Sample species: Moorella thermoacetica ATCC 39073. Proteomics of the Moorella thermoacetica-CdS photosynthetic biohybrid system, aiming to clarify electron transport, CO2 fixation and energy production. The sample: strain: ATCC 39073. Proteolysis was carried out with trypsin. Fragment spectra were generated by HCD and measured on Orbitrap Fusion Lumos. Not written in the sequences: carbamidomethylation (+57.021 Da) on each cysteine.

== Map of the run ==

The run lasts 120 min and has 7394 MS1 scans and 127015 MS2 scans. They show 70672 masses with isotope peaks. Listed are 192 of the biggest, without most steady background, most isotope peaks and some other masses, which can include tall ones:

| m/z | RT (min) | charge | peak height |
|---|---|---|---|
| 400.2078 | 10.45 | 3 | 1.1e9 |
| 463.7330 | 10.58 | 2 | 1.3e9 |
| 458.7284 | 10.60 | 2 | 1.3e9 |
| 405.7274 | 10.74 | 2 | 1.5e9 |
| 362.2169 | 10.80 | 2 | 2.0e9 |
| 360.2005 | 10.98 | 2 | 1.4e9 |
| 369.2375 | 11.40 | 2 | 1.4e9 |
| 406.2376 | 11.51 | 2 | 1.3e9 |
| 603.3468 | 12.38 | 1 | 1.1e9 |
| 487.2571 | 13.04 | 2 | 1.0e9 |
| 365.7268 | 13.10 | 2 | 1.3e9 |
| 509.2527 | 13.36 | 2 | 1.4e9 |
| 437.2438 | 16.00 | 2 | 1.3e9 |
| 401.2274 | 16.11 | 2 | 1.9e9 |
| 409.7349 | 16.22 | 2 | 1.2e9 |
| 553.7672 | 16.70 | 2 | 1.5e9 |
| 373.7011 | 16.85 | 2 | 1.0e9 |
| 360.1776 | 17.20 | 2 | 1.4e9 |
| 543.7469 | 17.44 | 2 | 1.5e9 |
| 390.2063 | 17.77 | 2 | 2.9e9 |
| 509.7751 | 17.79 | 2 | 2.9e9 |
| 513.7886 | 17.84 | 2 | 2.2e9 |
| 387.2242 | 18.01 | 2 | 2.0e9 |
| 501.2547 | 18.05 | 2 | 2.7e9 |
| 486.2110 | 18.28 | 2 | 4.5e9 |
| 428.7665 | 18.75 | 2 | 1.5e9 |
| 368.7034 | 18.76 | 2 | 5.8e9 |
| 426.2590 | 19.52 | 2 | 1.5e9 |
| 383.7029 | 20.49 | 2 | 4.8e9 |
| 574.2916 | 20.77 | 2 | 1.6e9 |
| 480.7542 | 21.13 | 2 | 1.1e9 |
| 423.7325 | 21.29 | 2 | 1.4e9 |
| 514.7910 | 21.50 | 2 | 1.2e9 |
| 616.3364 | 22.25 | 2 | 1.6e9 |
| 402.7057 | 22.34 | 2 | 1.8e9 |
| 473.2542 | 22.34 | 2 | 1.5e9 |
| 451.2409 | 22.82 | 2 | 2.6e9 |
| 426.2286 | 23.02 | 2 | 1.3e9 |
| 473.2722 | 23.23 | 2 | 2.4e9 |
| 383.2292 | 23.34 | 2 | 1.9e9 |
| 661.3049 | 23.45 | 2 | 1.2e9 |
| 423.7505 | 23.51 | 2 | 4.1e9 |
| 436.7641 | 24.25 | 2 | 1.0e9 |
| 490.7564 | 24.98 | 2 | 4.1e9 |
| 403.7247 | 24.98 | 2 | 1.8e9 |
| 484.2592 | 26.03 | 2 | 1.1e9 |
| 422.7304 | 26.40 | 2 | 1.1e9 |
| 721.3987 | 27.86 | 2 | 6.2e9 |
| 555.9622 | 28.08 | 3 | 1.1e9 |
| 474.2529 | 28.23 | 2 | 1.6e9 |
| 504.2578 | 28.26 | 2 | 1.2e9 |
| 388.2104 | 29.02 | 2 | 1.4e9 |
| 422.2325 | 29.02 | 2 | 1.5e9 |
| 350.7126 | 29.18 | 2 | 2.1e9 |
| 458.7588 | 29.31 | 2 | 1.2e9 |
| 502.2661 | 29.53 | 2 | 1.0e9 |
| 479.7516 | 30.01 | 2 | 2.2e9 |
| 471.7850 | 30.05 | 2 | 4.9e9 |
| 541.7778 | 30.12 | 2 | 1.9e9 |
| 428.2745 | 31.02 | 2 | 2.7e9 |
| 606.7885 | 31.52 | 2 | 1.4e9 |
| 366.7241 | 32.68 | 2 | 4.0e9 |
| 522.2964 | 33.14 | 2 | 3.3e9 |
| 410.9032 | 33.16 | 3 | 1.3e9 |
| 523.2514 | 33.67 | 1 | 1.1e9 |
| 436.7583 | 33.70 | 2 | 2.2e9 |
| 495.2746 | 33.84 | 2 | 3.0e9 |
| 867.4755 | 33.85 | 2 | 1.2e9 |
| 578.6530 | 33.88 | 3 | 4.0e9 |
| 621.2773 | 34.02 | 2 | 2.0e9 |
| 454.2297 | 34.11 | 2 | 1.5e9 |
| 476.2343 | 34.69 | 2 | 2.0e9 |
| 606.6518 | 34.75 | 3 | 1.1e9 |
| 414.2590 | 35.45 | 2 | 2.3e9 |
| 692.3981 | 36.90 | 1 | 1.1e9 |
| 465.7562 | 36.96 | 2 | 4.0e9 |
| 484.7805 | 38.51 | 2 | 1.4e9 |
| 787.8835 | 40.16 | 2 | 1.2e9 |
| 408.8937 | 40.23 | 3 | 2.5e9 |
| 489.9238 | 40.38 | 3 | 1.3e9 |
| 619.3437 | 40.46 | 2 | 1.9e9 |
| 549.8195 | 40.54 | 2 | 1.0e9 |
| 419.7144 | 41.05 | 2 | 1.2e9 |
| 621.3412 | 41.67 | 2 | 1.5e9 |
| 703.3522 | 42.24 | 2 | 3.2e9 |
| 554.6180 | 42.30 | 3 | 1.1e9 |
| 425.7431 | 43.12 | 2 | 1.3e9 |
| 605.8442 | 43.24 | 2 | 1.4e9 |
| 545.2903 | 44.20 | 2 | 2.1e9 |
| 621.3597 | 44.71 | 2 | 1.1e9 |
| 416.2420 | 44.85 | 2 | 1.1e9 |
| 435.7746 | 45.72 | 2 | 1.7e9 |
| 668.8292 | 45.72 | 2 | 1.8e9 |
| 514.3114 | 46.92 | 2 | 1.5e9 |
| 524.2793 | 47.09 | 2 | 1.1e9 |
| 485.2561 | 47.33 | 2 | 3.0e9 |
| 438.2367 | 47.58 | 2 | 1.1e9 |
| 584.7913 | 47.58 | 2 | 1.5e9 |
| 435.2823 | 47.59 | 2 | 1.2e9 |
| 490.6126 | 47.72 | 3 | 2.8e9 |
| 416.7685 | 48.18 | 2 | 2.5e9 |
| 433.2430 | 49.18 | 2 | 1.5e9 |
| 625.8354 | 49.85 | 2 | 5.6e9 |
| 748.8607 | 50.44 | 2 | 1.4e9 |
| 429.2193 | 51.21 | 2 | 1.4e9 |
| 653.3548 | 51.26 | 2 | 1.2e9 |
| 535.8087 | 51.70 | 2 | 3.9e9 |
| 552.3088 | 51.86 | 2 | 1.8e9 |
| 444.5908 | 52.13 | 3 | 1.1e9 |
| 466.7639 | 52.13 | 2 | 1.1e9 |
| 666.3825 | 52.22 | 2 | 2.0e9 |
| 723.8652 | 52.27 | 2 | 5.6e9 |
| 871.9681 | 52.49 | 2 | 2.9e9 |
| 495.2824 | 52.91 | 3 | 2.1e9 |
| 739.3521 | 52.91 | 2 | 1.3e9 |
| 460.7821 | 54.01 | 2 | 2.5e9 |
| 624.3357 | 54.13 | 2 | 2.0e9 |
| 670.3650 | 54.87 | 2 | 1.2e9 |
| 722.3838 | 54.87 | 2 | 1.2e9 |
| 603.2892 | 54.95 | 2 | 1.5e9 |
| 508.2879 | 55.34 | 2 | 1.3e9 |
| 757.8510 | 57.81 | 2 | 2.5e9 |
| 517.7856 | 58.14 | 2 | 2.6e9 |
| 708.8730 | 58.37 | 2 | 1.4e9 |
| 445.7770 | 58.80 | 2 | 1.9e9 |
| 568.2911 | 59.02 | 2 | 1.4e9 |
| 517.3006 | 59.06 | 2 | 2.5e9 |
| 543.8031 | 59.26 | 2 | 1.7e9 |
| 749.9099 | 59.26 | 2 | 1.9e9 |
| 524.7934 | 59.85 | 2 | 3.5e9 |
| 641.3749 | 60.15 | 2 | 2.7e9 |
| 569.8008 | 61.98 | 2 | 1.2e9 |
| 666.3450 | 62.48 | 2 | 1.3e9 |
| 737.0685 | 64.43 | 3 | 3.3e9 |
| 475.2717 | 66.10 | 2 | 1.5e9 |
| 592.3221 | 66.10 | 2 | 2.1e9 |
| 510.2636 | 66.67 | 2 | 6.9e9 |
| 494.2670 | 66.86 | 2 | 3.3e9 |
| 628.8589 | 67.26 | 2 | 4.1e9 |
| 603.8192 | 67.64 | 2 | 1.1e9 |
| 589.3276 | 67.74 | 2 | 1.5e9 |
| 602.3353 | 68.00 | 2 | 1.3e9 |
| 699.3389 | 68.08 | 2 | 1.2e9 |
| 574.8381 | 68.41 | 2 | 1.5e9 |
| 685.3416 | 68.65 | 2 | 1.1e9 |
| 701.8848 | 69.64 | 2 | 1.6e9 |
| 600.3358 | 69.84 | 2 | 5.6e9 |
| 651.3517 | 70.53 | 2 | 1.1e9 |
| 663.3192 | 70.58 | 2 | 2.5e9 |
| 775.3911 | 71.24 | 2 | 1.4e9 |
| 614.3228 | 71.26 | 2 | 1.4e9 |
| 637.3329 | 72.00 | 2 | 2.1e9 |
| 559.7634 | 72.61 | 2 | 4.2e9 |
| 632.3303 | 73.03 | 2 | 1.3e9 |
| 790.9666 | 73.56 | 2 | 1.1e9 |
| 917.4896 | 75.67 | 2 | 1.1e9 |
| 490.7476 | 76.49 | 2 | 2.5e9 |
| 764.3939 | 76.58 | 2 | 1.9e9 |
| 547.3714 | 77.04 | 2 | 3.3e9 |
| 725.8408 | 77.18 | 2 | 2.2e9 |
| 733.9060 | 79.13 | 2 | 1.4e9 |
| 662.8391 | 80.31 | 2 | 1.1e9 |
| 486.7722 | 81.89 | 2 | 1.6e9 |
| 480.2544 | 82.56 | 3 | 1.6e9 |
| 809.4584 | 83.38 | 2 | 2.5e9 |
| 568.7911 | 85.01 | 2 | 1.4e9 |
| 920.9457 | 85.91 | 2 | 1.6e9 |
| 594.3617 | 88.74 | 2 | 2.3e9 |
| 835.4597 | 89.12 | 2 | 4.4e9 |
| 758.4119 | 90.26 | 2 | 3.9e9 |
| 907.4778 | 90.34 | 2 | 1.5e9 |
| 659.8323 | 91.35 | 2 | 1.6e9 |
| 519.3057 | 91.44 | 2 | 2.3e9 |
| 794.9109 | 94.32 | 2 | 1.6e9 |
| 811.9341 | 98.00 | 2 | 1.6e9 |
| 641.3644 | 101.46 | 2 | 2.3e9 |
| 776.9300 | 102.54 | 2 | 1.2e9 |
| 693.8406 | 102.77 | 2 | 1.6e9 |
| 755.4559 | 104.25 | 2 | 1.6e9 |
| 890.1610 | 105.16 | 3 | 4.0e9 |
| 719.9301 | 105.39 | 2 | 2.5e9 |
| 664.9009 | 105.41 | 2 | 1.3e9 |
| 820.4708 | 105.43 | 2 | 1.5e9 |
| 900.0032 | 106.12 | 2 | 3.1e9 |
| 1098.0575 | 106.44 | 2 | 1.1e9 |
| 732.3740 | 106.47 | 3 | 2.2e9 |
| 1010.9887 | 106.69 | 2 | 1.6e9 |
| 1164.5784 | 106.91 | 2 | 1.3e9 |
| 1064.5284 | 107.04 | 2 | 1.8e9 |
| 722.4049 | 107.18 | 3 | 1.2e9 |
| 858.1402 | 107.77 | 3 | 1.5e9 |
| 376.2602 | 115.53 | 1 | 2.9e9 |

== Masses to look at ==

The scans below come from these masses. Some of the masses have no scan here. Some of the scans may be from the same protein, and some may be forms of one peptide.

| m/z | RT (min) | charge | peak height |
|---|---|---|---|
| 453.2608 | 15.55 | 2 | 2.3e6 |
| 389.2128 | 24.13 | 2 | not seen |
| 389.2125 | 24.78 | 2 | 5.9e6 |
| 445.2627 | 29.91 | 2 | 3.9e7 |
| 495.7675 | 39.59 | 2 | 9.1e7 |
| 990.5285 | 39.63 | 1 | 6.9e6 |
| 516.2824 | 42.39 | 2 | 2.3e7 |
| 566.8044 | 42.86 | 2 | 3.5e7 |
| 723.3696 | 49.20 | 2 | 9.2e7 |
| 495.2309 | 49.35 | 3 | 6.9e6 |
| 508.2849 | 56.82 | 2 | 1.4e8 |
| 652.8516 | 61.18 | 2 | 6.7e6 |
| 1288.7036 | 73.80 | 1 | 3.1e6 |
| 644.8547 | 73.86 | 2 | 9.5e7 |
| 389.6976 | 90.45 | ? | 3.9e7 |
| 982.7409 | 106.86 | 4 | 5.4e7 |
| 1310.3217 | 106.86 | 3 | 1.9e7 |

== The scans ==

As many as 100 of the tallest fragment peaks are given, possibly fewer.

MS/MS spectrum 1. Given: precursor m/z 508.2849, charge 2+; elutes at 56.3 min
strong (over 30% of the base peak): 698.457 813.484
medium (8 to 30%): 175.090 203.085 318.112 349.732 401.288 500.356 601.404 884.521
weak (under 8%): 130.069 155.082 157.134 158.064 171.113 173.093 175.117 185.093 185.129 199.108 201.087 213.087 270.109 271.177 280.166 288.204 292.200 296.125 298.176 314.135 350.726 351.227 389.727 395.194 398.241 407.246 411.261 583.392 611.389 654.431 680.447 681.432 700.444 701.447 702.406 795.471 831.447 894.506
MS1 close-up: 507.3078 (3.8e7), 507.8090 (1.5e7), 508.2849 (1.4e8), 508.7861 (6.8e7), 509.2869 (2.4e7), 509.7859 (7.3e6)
Proposed peptide: MADPTVILR
Estimated confidence: 99%
Source protein: Pyridoxal 5'-phosphate synthase subunit PdxS (pdxS, Q2RMJ0)
Explained peaks:
171.113 → internal PT-CO
175.090 → a2
175.117 → y1
185.093 → internal DP-CO
199.108 → internal PT
203.085 → b2
213.087 → internal DP
271.177 → y2-NH3
280.166 → internal PTV-H2O
288.204 → y2
292.200 → y5-H2O(2+)
296.125 → internal DPT-H2O
298.176 → internal PTV
314.135 → internal DPT
318.112 → b3
349.732 → y6(2+)
398.241 → y7-H2O(2+)
401.288 → y3
407.246 → y7(2+)
411.261 → internal PTVI
500.356 → y4
583.392 → y5-H2O
601.404 → y5
680.447 → y6-H2O
681.432 → y6-NH3
698.457 → y6
795.471 → y7-H2O
813.484 → y7
884.521 → y8

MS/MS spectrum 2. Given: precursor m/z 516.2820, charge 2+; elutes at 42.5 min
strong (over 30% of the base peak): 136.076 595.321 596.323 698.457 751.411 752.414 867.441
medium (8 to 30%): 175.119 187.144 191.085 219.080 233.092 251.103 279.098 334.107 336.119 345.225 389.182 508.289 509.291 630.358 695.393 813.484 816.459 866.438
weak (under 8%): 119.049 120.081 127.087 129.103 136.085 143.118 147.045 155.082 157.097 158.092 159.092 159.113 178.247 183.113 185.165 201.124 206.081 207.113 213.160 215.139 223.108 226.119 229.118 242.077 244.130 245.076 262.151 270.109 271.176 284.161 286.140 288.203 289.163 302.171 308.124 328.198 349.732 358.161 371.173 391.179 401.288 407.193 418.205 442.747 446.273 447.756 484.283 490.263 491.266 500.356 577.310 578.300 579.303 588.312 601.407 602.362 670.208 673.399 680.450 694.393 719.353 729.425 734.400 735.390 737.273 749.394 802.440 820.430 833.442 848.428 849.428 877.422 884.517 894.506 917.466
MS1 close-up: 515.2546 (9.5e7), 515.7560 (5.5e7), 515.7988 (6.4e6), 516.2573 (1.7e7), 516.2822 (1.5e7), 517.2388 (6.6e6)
Compared with scan 1, the neutral mass is about 15.99 Da heavier. Recurring here: scan 1's y2, y3, y4, y5, y6, y6(2+), y7 and y8. Shifted by that mass: scan 1's b2 to 219.080, b3 to 334.107.
Proposed peptide: M(+15.99)ADPTVILR
Estimated confidence: 99%
Source protein: Pyridoxal 5'-phosphate synthase subunit PdxS (pdxS, Q2RMJ0)
Explained peaks:
155.082 → b2-CH4SO
158.092 → y1-NH3
175.119 → y1
191.085 → a2
219.080 → b2
270.109 → b3-CH4SO
271.176 → y2-NH3
288.203 → y2
334.107 → b3
349.732 → y6(2+)
401.288 → y3
484.283 → precursor-CH4SO(2+)
500.356 → y4
601.407 → y5
680.450 → y6-H2O
698.457 → y6
813.484 → y7
884.517 → y8
Apparently also in the isolation window: YDGVSYGLR (2+), giving b2 279.098, b3 336.119, y3 345.225, y4 508.289, y5 595.321, y6 694.393, y7 751.411, y8 866.438

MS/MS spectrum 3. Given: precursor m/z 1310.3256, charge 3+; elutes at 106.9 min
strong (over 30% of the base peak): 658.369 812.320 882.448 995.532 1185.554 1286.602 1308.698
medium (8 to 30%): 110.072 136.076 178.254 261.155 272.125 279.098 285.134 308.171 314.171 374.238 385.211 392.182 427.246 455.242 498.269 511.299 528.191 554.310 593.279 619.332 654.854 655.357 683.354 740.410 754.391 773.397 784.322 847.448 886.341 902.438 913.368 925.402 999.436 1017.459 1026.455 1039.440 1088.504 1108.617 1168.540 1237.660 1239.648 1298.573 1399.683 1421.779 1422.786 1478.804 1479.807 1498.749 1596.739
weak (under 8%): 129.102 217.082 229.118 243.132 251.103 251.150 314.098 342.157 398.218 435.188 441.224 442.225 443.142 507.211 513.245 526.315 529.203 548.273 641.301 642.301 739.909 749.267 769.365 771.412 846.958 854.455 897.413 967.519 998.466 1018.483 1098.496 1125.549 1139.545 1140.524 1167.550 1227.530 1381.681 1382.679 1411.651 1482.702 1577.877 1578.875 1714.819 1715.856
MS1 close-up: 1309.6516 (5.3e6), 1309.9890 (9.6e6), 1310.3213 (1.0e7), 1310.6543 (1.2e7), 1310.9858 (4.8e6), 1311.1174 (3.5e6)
Proposed peptide: IGHFVEAQILEALGVDYIDESEVLTPADEDFHINK selected as M+2
Estimated confidence: 99%
Source protein: Pyridoxal 5'-phosphate synthase subunit PdxS (pdxS, Q2RMJ0)
Explained peaks:
110.072 → imm. H
129.102 → y1-H2O
136.076 → imm. Y
217.082 → internal ES
229.118 → internal VE
243.132 → internal LE
251.103 → internal DY-CO
251.150 → internal HI
261.155 → y2
272.125 → internal GVD
279.098 → internal DY
285.134 → internal HF
308.171 → b3
314.171 → internal LEA
342.157 → internal GHF
374.238 → y3
385.211 → internal LGVD
392.182 → internal DYI
398.218 → internal FHI
427.246 → a4
435.188 → internal GVDY
441.224 → internal GHFV
455.242 → b4
498.269 → b9(2+)
507.211 → internal DYID
511.299 → y4
513.245 → internal HFVE
526.315 → a5
528.191 → internal PADED
529.203 → internal EDFH
554.310 → b5
593.279 → y10(2+)
619.332 → b11(2+)
654.854 → b12(2+)
655.357 → a6
658.369 → y5
683.354 → b6
739.909 → b14(2+)
740.410 → b14(2+) 13C
754.391 → b7
773.397 → y6
846.958 → b16(2+)
854.455 → a8
882.448 → b8
902.438 → y7
995.532 → b9
1017.459 → y8
1088.504 → y9
1108.617 → b10
1167.550 → y10-H2O
1168.540 → y10-NH3
1185.554 → y10
1237.660 → b11
1286.602 → y11
1308.698 → b12
1381.681 → y12-H2O
1382.679 → y12-NH3
1399.683 → y12
1421.779 → b13
1422.786 → b13 13C
1478.804 → b14
1479.807 → b14 13C
1498.749 → y13
1577.877 → b15
1578.875 → b15 13C
1714.819 → y15

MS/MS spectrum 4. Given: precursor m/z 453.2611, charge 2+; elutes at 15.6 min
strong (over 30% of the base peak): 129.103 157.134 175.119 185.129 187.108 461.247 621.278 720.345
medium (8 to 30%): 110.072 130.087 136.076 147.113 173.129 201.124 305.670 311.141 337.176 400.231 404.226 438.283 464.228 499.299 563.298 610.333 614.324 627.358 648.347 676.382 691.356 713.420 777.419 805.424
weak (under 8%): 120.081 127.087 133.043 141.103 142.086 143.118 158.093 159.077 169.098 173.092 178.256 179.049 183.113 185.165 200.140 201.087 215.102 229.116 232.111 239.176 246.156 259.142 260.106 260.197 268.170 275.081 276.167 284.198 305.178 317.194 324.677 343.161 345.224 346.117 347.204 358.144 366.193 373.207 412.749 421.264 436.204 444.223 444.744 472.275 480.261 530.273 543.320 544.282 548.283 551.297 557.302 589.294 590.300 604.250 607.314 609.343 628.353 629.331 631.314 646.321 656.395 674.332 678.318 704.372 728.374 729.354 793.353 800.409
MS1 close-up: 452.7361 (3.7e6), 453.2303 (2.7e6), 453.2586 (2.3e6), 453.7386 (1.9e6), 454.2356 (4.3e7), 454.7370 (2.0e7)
Proposed peptide: KGLAEM(+15.99)LK
Estimated confidence: 90%
Source protein: Pyridoxal 5'-phosphate synthase subunit PdxS (pdxS, Q2RMJ0)
Explained peaks:
129.103 → y1-H2O
130.087 → y1-NH3
147.113 → y1
169.098 → b2-NH3
260.197 → y2
421.264 → precursor-CH4SO(2+)
444.744 → precursor-NH3(2+)
472.275 → y4-CH4SO
607.314 → y5
646.321 → b6
656.395 → y6-CH4SO
713.420 → y7-CH4SO
777.419 → y7
Apparently also in the isolation window: ALVCGGATR (2+), giving y1 175.119, b2 185.129, y2 276.167, b3 284.198, y3 347.204, y4 404.226, y5 461.247, y6 621.278, y7 720.345

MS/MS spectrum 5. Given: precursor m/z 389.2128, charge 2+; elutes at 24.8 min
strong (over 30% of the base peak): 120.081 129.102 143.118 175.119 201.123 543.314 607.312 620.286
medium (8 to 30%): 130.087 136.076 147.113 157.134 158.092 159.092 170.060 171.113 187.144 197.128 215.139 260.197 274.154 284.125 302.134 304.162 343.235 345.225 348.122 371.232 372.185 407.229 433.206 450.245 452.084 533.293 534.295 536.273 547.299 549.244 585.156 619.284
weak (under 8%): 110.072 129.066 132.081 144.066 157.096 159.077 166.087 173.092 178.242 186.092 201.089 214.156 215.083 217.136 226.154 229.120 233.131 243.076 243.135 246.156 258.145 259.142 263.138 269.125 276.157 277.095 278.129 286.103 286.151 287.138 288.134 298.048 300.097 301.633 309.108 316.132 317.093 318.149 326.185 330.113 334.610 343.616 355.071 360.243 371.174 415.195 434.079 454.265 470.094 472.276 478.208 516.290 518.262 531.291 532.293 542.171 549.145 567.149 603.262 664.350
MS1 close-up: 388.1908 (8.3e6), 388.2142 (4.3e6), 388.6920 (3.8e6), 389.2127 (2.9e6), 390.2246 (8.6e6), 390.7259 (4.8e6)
Compared with scan 4, the neutral mass is about 128.10 Da lighter. Shared peaks include scan 4's y1, y2 and y5.
Proposed peptide: GLAEM(+15.99)LK
Estimated confidence: 95%
Source protein: Pyridoxal 5'-phosphate synthase subunit PdxS (pdxS, Q2RMJ0)
Explained peaks:
129.102 → y1-H2O
130.087 → y1-NH3
143.118 → a2
147.113 → y1
171.113 → b2
214.156 → a3
260.197 → y2
304.162 → y5(2+)
343.235 → y3-CH4SO
407.229 → y3
472.276 → y4-CH4SO
518.262 → y4-H2O
536.273 → y4
543.314 → y5-CH4SO
607.312 → y5

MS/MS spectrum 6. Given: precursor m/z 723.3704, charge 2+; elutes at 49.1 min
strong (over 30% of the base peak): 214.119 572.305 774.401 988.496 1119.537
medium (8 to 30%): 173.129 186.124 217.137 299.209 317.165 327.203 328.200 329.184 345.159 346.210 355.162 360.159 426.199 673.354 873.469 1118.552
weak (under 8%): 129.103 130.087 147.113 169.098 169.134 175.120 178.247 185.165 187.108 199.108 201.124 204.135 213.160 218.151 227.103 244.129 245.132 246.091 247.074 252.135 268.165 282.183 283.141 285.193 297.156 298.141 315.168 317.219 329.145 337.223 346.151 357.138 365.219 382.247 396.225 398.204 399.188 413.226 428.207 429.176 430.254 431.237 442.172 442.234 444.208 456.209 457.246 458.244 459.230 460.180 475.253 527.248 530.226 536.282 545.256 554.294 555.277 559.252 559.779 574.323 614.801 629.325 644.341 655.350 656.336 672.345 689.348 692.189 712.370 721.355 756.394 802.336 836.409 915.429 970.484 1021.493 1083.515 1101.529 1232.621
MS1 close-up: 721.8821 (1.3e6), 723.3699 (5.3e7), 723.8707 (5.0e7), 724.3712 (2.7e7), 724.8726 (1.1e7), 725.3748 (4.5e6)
Proposed peptide: GGVIMDVTTPEQAK
Estimated confidence: 99%
Source protein: Pyridoxal 5'-phosphate synthase subunit PdxS (pdxS, Q2RMJ0)
Explained peaks:
129.103 → y1-H2O
130.087 → y1-NH3
147.113 → y1
185.165 → internal VI-CO
186.124 → a3
199.108 → internal TP
201.124 → y2-NH3
213.160 → internal VI
214.119 → b3
217.137 → internal IM-CO
218.151 → y2
227.103 → internal PE
245.132 → internal IM
247.074 → internal MD
299.209 → a4
327.203 → b4
328.200 → y3-H2O
329.145 → internal EQA
329.184 → y3-NH3
346.210 → y3
355.162 → internal PEQ
360.159 → internal IMD
426.199 → internal PEQA
456.209 → internal TPEQ
457.246 → y4-H2O
458.244 → b5
459.230 → internal VIMD
475.253 → y4
554.294 → y5-H2O
555.277 → y5-NH3
572.305 → y5
644.341 → a7
672.345 → b7
673.354 → y6
756.394 → y7-H2O
774.401 → y7
873.469 → y8
970.484 → y9-H2O
988.496 → y9
1101.529 → y10-H2O
1119.537 → y10
1232.621 → y11
Apparently also in the isolation window: SIQPGQFDQEIGK (2+), giving y2 204.135, y3 317.219, y5 574.323, y6 689.348, y9 1021.493, y10 1118.552

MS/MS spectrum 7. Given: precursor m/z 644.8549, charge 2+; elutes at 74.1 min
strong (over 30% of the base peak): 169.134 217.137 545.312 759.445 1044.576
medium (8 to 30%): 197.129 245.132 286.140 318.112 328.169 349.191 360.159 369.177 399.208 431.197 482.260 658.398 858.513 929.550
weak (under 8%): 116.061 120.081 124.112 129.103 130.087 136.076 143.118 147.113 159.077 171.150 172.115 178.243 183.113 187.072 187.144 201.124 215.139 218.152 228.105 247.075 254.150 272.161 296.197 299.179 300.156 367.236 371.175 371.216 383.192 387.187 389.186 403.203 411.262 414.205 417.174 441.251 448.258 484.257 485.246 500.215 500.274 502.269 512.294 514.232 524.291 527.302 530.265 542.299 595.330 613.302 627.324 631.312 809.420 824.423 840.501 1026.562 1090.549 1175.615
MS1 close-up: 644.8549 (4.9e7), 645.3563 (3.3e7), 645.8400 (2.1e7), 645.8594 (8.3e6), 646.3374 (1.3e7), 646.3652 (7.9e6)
Proposed peptide: IMDAVTIPVMAK
Estimated confidence: 99%
Source protein: Pyridoxal 5'-phosphate synthase subunit PdxS (pdxS, Q2RMJ0)
Explained peaks:
129.103 → y1-H2O
130.087 → y1-NH3
147.113 → y1
159.077 → internal DA-CO
169.134 → internal PV-CO
187.072 → internal DA
187.144 → internal TI-CO
197.129 → internal PV
201.124 → y2-NH3
215.139 → internal TI
217.137 → a2
218.152 → y2
245.132 → b2
247.075 → internal MD
254.150 → internal AVT-H2O
272.161 → internal AVT
286.140 → internal DAV
318.112 → internal MDA
328.169 → internal PVM
349.191 → y3
360.159 → b3
387.187 → internal DAVT
399.208 → internal PVMA
403.203 → a4
411.262 → internal VTIP
431.197 → b4
441.251 → internal IPVM
448.258 → y4
502.269 → a5
530.265 → b5
545.312 → y5
613.302 → b6-H2O
631.312 → b6
658.398 → y6
759.445 → y7
840.501 → y8-H2O
858.513 → y8
929.550 → y9
1026.562 → y10-H2O
1044.576 → y10
1175.615 → y11

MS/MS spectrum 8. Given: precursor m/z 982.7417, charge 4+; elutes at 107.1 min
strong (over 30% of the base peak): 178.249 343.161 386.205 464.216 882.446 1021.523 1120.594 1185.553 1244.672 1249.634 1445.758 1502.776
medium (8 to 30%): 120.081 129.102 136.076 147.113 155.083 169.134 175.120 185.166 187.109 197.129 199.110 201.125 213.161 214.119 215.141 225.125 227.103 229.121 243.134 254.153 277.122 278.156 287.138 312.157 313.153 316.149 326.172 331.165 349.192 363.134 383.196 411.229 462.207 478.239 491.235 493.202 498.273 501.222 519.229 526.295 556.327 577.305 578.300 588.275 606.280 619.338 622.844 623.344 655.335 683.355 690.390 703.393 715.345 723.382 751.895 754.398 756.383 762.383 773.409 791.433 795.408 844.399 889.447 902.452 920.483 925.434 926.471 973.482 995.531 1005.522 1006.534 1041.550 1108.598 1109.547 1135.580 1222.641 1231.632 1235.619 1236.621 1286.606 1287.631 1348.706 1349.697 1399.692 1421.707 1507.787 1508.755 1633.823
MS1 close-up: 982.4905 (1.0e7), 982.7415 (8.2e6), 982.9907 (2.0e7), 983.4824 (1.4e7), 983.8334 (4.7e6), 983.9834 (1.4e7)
Proposed peptide: IGHFVEAQILEALGVDYIDESEVLTPADEDFHINK selected as M+1
Estimated confidence: 90%
Source protein: Pyridoxal 5'-phosphate synthase subunit PdxS (pdxS, Q2RMJ0)
Explained peaks:
120.081 → imm. F
129.102 → y1-H2O
136.076 → imm. Y
147.113 → y1
498.273 → b9(2+)
619.338 → b11(2+)
683.355 → b6
754.398 → b7
773.409 → y6
882.446 → b8
902.452 → y7
995.531 → b9
1108.598 → b10
1185.553 → y10
1286.606 → y11
1399.692 → y12

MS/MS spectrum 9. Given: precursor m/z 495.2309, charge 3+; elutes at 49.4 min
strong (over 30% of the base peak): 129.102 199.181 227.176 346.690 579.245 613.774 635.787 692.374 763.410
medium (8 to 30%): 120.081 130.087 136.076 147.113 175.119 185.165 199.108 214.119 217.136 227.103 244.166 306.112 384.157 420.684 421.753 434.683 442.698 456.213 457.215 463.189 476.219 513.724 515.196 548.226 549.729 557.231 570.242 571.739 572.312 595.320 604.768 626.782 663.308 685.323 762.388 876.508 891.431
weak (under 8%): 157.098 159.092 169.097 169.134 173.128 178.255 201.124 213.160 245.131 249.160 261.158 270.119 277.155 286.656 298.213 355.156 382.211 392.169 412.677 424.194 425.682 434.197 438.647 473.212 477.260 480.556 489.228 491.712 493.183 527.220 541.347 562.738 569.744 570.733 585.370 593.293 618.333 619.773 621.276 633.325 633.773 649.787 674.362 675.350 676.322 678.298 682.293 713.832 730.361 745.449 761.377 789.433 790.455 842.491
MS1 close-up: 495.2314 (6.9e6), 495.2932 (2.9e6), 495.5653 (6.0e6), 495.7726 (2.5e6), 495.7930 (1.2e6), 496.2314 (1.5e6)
Proposed peptide: GGVIMDVTTPEQAK with a calcium ion in place of two protons (+37.947 Da); the site is not settled
Estimated confidence: 90%
Source protein: Pyridoxal 5'-phosphate synthase subunit PdxS (pdxS, Q2RMJ0)
Explained peaks:
129.102 → y1-H2O
130.087 → y1-NH3
147.113 → y1
201.124 → y2-NH3
214.119 → b3
286.656 → y5(2+)
424.194 → y11(3+)
457.215 → y12(3+)
489.228 → precursor-H2O(3+)
513.724 → y9(2+)
570.242 → y10-H2O(2+)
570.733 → y10-NH3(2+)
579.245 → y10(2+)
626.782 → y11-H2O(2+)
635.787 → y11(2+)
676.322 → y12-H2O(2+)
685.323 → y12(2+)
713.832 → y13(2+)

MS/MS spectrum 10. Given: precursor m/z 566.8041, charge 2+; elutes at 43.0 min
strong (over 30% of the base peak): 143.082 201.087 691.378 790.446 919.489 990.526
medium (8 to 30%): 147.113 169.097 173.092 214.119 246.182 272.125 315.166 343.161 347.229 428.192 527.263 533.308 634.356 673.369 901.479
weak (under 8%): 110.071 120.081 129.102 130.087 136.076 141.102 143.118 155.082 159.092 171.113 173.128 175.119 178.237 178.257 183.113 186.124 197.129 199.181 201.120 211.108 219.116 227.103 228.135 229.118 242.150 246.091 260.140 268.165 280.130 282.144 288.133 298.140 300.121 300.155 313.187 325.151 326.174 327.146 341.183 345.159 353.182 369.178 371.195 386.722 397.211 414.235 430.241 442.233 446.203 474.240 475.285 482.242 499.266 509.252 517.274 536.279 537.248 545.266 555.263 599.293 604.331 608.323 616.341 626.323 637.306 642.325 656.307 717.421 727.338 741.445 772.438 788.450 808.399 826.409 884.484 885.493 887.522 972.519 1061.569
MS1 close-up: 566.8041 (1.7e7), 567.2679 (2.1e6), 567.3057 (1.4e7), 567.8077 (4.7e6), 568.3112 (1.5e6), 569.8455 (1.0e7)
Proposed peptide: AAAEVGTWTVK
Estimated confidence: 99%
Source protein: Pyridoxal 5'-phosphate synthase subunit PdxS (pdxS, Q2RMJ0)
Explained peaks:
129.102 → y1-H2O
130.087 → y1-NH3
143.082 → b2
147.113 → y1
159.092 → imm. W
173.092 → internal AE-CO
186.124 → a3
201.087 → internal AE
211.108 → internal EV-H2O
214.119 → b3
229.118 → internal EV
246.182 → y2
260.140 → internal TW-CO
272.125 → internal AAE
282.144 → internal AEV-H2O
288.133 → internal TW
300.155 → internal AEV
315.166 → a4
325.151 → b4-H2O
327.146 → internal GTW-H2O
343.161 → b4
345.159 → internal GTW
347.229 → y3
371.195 → internal AAEV
386.722 → y7-H2O(2+)
414.235 → a5
442.233 → b5
446.203 → internal GTWT
533.308 → y4
616.341 → y5-H2O
634.356 → y5
673.369 → y6-H2O
691.378 → y6
772.438 → y7-H2O
790.446 → y7
901.479 → y8-H2O
919.489 → y8
972.519 → y9-H2O
990.526 → y9
1061.569 → y10

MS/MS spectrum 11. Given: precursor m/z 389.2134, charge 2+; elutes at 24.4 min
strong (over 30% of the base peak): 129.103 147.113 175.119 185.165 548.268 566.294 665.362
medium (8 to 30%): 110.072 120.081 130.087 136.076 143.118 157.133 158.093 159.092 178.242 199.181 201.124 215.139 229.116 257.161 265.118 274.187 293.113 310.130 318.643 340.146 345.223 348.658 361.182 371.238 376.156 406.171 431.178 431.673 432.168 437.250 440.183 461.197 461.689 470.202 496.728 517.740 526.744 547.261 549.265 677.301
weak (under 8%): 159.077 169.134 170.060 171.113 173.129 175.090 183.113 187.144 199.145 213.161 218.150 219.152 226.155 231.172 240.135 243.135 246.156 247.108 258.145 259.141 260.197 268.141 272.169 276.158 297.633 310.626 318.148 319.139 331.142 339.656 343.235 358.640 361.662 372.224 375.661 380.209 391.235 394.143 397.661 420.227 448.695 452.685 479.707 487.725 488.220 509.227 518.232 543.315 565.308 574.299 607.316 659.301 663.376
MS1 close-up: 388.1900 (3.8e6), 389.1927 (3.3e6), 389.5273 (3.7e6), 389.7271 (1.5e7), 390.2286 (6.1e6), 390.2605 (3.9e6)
Same precursor as scan 5 and at about the same time. The peaks in common include scan 5's b2, y1, y2 and y5.
Proposed peptide: GLAEM(+15.99)LK
Estimated confidence: 80%
Source protein: Pyridoxal 5'-phosphate synthase subunit PdxS (pdxS, Q2RMJ0), if the peptide is right
Explained peaks:
129.103 → y1-H2O
130.087 → y1-NH3
143.118 → a2
147.113 → y1
171.113 → b2
260.197 → y2
343.235 → y3-CH4SO
380.209 → precursor-H2O(2+)
518.232 → b5
543.315 → y5-CH4SO
607.316 → y5

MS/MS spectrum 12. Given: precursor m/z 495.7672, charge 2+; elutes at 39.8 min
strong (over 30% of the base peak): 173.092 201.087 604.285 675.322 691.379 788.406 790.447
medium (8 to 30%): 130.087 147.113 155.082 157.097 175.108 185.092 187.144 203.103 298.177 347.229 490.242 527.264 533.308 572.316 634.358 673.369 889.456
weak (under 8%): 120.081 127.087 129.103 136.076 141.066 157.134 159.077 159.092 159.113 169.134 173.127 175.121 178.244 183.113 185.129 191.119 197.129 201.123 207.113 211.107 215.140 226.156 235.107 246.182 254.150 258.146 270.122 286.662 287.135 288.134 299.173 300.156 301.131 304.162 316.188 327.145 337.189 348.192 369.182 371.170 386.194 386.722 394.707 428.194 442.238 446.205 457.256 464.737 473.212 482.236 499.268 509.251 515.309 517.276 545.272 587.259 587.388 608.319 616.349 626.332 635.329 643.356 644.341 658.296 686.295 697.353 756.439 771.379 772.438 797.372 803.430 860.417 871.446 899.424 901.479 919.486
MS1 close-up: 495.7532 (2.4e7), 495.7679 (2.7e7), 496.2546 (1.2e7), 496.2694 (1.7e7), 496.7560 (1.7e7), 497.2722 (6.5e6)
Compared with scan 10, the neutral mass is about 142.07 Da lighter. Shared peaks include scan 10's y1, y2, y3, y4, y5, y6, y7 and y8. Moved by the same mass: scan 10's b4 to 201.087 (b2 here), b5 to 300.156 (b3 here).
Proposed peptide: AEVGTWTVK
Estimated confidence: 99%
Source protein: Pyridoxal 5'-phosphate synthase subunit PdxS (pdxS, Q2RMJ0)
Explained peaks:
129.103 → y1-H2O
130.087 → y1-NH3
147.113 → y1
159.092 → imm. W
173.092 → a2
201.087 → b2
246.182 → y2
258.146 → internal VGT
300.156 → b3
337.189 → y6-H2O(2+)
347.229 → y3
386.722 → y7-H2O(2+)
446.205 → internal GTWT
533.308 → y4
616.349 → y5-H2O
634.358 → y5
673.369 → y6-H2O
691.379 → y6
772.438 → y7-H2O
790.447 → y7
901.479 → y8-H2O
919.486 → y8

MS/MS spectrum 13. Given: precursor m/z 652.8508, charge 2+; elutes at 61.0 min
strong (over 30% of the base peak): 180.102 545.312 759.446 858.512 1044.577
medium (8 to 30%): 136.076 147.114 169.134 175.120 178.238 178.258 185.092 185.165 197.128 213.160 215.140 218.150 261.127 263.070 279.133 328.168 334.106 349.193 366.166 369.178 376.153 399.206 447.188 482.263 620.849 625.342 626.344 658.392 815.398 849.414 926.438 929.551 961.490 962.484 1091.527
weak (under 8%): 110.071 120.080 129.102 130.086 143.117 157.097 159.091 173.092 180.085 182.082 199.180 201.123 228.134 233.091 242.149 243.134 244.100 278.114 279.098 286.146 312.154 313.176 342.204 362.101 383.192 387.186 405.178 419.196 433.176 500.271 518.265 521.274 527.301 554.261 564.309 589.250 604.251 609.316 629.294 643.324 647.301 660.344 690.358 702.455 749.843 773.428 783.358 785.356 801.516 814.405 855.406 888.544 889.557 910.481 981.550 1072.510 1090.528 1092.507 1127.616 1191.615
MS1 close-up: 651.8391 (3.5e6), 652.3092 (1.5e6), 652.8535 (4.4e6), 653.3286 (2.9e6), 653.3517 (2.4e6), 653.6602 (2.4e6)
Compared with scan 7, this peptide measures about 15.99 Da heavier. The peaks in common include scan 7's y2, y3, y5, y6, y7, y8, y9 and y10. Shifted by that mass: scan 7's b2 to 261.127, b3 to 376.153, b4 to 447.188, b6 to 647.301, y11 to 1191.615.
Proposed peptide: IM(+15.99)DAVTIPVMAK
Estimated confidence: 99%
Source protein: Pyridoxal 5'-phosphate synthase subunit PdxS (pdxS, Q2RMJ0)
Explained peaks:
129.102 → y1-H2O
130.086 → y1-NH3
147.114 → y1
197.128 → b2-CH4SO
201.123 → y2-NH3
218.150 → y2
261.127 → b2
312.154 → b3-CH4SO
328.168 → internal PVM
334.106 → internal M(+15.99)DA
349.193 → y3
376.153 → b3
383.192 → b4-CH4SO
387.186 → internal DAVT
399.206 → internal PVMA
419.196 → a4
433.176 → internal M(+15.99)DAV
447.188 → b4
482.263 → b5-CH4SO
545.312 → y5
620.849 → precursor-CH4SO(2+)
629.294 → b6-H2O
647.301 → b6
658.392 → y6
759.446 → y7
858.512 → y8
929.551 → y9
1044.577 → y10
1127.616 → y11-CH4SO
1191.615 → y11

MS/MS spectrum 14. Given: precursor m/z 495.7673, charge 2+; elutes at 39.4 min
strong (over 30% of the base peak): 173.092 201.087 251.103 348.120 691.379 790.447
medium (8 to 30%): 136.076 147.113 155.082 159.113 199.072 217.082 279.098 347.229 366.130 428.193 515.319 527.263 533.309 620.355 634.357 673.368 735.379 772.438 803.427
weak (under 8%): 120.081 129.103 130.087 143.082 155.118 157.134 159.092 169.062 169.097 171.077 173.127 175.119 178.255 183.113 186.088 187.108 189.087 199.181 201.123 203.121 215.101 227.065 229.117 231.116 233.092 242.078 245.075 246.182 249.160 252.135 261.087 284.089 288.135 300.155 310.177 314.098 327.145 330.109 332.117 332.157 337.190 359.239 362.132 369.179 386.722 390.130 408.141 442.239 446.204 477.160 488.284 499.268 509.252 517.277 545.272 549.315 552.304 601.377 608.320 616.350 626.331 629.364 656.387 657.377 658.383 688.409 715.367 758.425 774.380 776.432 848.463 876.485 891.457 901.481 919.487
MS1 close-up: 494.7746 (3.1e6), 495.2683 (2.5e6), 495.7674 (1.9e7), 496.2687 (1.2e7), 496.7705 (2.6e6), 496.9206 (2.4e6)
The same precursor as scan 12 and at about the same time. The peaks in common include that scan's y1, y2, y3, y4, y5, y6, y7 and y8.
Proposed peptide: AEVGTWTVK
Estimated confidence: 99%
Source protein: Pyridoxal 5'-phosphate synthase subunit PdxS (pdxS, Q2RMJ0)
Explained peaks:
129.103 → y1-H2O
130.087 → y1-NH3
147.113 → y1
159.092 → imm. W
173.092 → a2
201.087 → b2
246.182 → y2
300.155 → b3
337.190 → y6-H2O(2+)
347.229 → y3
386.722 → y7-H2O(2+)
446.204 → internal GTWT
533.309 → y4
616.350 → y5-H2O
634.357 → y5
673.368 → y6-H2O
691.379 → y6
772.438 → y7-H2O
790.447 → y7
901.481 → y8-H2O
919.487 → y8

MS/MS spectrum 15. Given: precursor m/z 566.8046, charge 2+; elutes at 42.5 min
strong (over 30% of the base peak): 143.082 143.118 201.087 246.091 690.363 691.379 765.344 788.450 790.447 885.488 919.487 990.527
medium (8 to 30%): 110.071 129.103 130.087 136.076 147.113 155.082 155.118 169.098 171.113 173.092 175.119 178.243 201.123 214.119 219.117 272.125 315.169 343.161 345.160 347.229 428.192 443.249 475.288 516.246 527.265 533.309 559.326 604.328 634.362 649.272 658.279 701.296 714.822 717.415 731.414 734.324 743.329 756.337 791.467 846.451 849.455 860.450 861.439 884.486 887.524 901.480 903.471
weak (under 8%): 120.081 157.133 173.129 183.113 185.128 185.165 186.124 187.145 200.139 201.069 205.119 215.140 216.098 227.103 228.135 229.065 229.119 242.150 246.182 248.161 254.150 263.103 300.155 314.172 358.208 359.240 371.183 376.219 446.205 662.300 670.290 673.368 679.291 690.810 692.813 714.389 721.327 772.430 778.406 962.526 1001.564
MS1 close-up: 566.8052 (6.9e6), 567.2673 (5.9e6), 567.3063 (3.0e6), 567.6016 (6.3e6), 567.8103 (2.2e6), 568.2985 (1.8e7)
Same precursor as scan 10 and at about the same time. Recurring here: that scan's y2, y3, y4, y5, y6, y7, y8 and y9.
Proposed peptide: AAAEVGTWTVK
Estimated confidence: 99%
Source protein: Pyridoxal 5'-phosphate synthase subunit PdxS (pdxS, Q2RMJ0)
Explained peaks:
129.103 → y1-H2O
130.087 → y1-NH3
143.082 → b2
147.113 → y1
186.124 → a3
214.119 → b3
246.182 → y2
272.125 → internal AAE
300.155 → internal AEV
315.169 → a4
343.161 → b4
347.229 → y3
446.205 → internal GTWT
533.309 → y4
634.362 → y5
673.368 → y6-H2O
691.379 → y6
772.430 → y7-H2O
790.447 → y7
901.480 → y8-H2O
919.487 → y8
990.527 → y9

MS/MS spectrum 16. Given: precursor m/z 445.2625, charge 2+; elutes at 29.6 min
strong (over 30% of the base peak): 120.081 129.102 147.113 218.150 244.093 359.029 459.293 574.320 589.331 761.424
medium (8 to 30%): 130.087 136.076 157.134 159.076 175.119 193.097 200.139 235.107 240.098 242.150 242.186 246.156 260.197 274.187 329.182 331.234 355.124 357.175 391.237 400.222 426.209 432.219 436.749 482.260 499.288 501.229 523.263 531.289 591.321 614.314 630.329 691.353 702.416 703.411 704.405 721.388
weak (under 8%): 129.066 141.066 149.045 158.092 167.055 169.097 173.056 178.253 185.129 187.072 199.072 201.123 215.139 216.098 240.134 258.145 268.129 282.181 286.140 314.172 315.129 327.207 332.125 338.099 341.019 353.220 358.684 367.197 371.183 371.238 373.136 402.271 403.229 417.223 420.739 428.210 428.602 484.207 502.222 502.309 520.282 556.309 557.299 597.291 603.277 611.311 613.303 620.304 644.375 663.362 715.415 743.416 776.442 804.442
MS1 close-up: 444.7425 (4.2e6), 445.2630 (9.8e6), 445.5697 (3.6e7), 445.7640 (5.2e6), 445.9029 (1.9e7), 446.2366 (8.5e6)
Relative to scan 4, the neutral mass is about 16.00 Da lighter. Recurring here: scan 4's y1 and y2. Shifted by that mass: scan 4's b6 to 630.329, y5 to 591.321, y7 to 761.424.
Proposed peptide: KGLAEMLK
Estimated confidence: 99%
Source protein: Pyridoxal 5'-phosphate synthase subunit PdxS (pdxS, Q2RMJ0)
Explained peaks:
129.102 → y1-H2O
130.087 → y1-NH3
147.113 → y1
169.097 → b2-NH3
242.186 → y2-H2O
260.197 → y2
282.181 → b3-NH3
353.220 → b4-NH3
391.237 → y3
436.749 → precursor-NH3(2+)
482.260 → b5-NH3
499.288 → b5
520.282 → y4
591.321 → y5
613.303 → b6-NH3
630.329 → b6
704.405 → y6
743.416 → b7
761.424 → y7
Apparently also in the isolation window: RPGDPPALVADAR (3+), giving y1 175.119, y2 246.156, b4 426.209, y4 432.219, b5 523.263, y5 531.289, y6 644.375, b7 691.353, y7 715.415, b8 804.442

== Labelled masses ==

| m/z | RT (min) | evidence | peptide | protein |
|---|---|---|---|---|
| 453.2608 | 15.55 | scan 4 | KGLAEM(+15.99)LK | pdxS |
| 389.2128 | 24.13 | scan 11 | GLAEM(+15.99)LK (uncertain) | pdxS, if the peptide is right |
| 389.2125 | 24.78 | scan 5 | GLAEM(+15.99)LK | pdxS |
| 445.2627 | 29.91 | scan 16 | KGLAEMLK | pdxS |
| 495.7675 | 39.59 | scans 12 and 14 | AEVGTWTVK | pdxS |
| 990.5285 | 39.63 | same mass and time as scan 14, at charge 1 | AEVGTWTVK | pdxS |
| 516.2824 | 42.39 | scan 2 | M(+15.99)ADPTVILR | pdxS |
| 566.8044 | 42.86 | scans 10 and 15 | AAAEVGTWTVK | pdxS |
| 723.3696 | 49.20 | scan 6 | GGVIMDVTTPEQAK | pdxS |
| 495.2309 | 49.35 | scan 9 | GGVIMDVTTPEQAK with a calcium ion in place of two protons (+37.947 Da) (unlocalised) | pdxS |
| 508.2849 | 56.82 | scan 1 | MADPTVILR | pdxS |
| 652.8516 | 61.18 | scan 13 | IM(+15.99)DAVTIPVMAK | pdxS |
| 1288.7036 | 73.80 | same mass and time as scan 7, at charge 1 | IMDAVTIPVMAK | pdxS |
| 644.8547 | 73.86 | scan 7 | IMDAVTIPVMAK | pdxS |
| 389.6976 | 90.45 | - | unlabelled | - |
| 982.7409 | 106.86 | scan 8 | IGHFVEAQILEALGVDYIDESEVLTPADEDFHINK selected as M+1 | pdxS |
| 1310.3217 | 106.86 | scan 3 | IGHFVEAQILEALGVDYIDESEVLTPADEDFHINK selected as M+2 | pdxS |

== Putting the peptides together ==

- Scans 1, 2, 3, 4, 5, 6, 7, 8, 9, 10, 12, 13, 14, 15 and 16: 8 peptides of Pyridoxal 5'-phosphate synthase subunit PdxS (pdxS, Q2RMJ0). These scans cover residues 2-34, 63-83 and 86-120 of its 296 residues. Scan 11 may belong here too.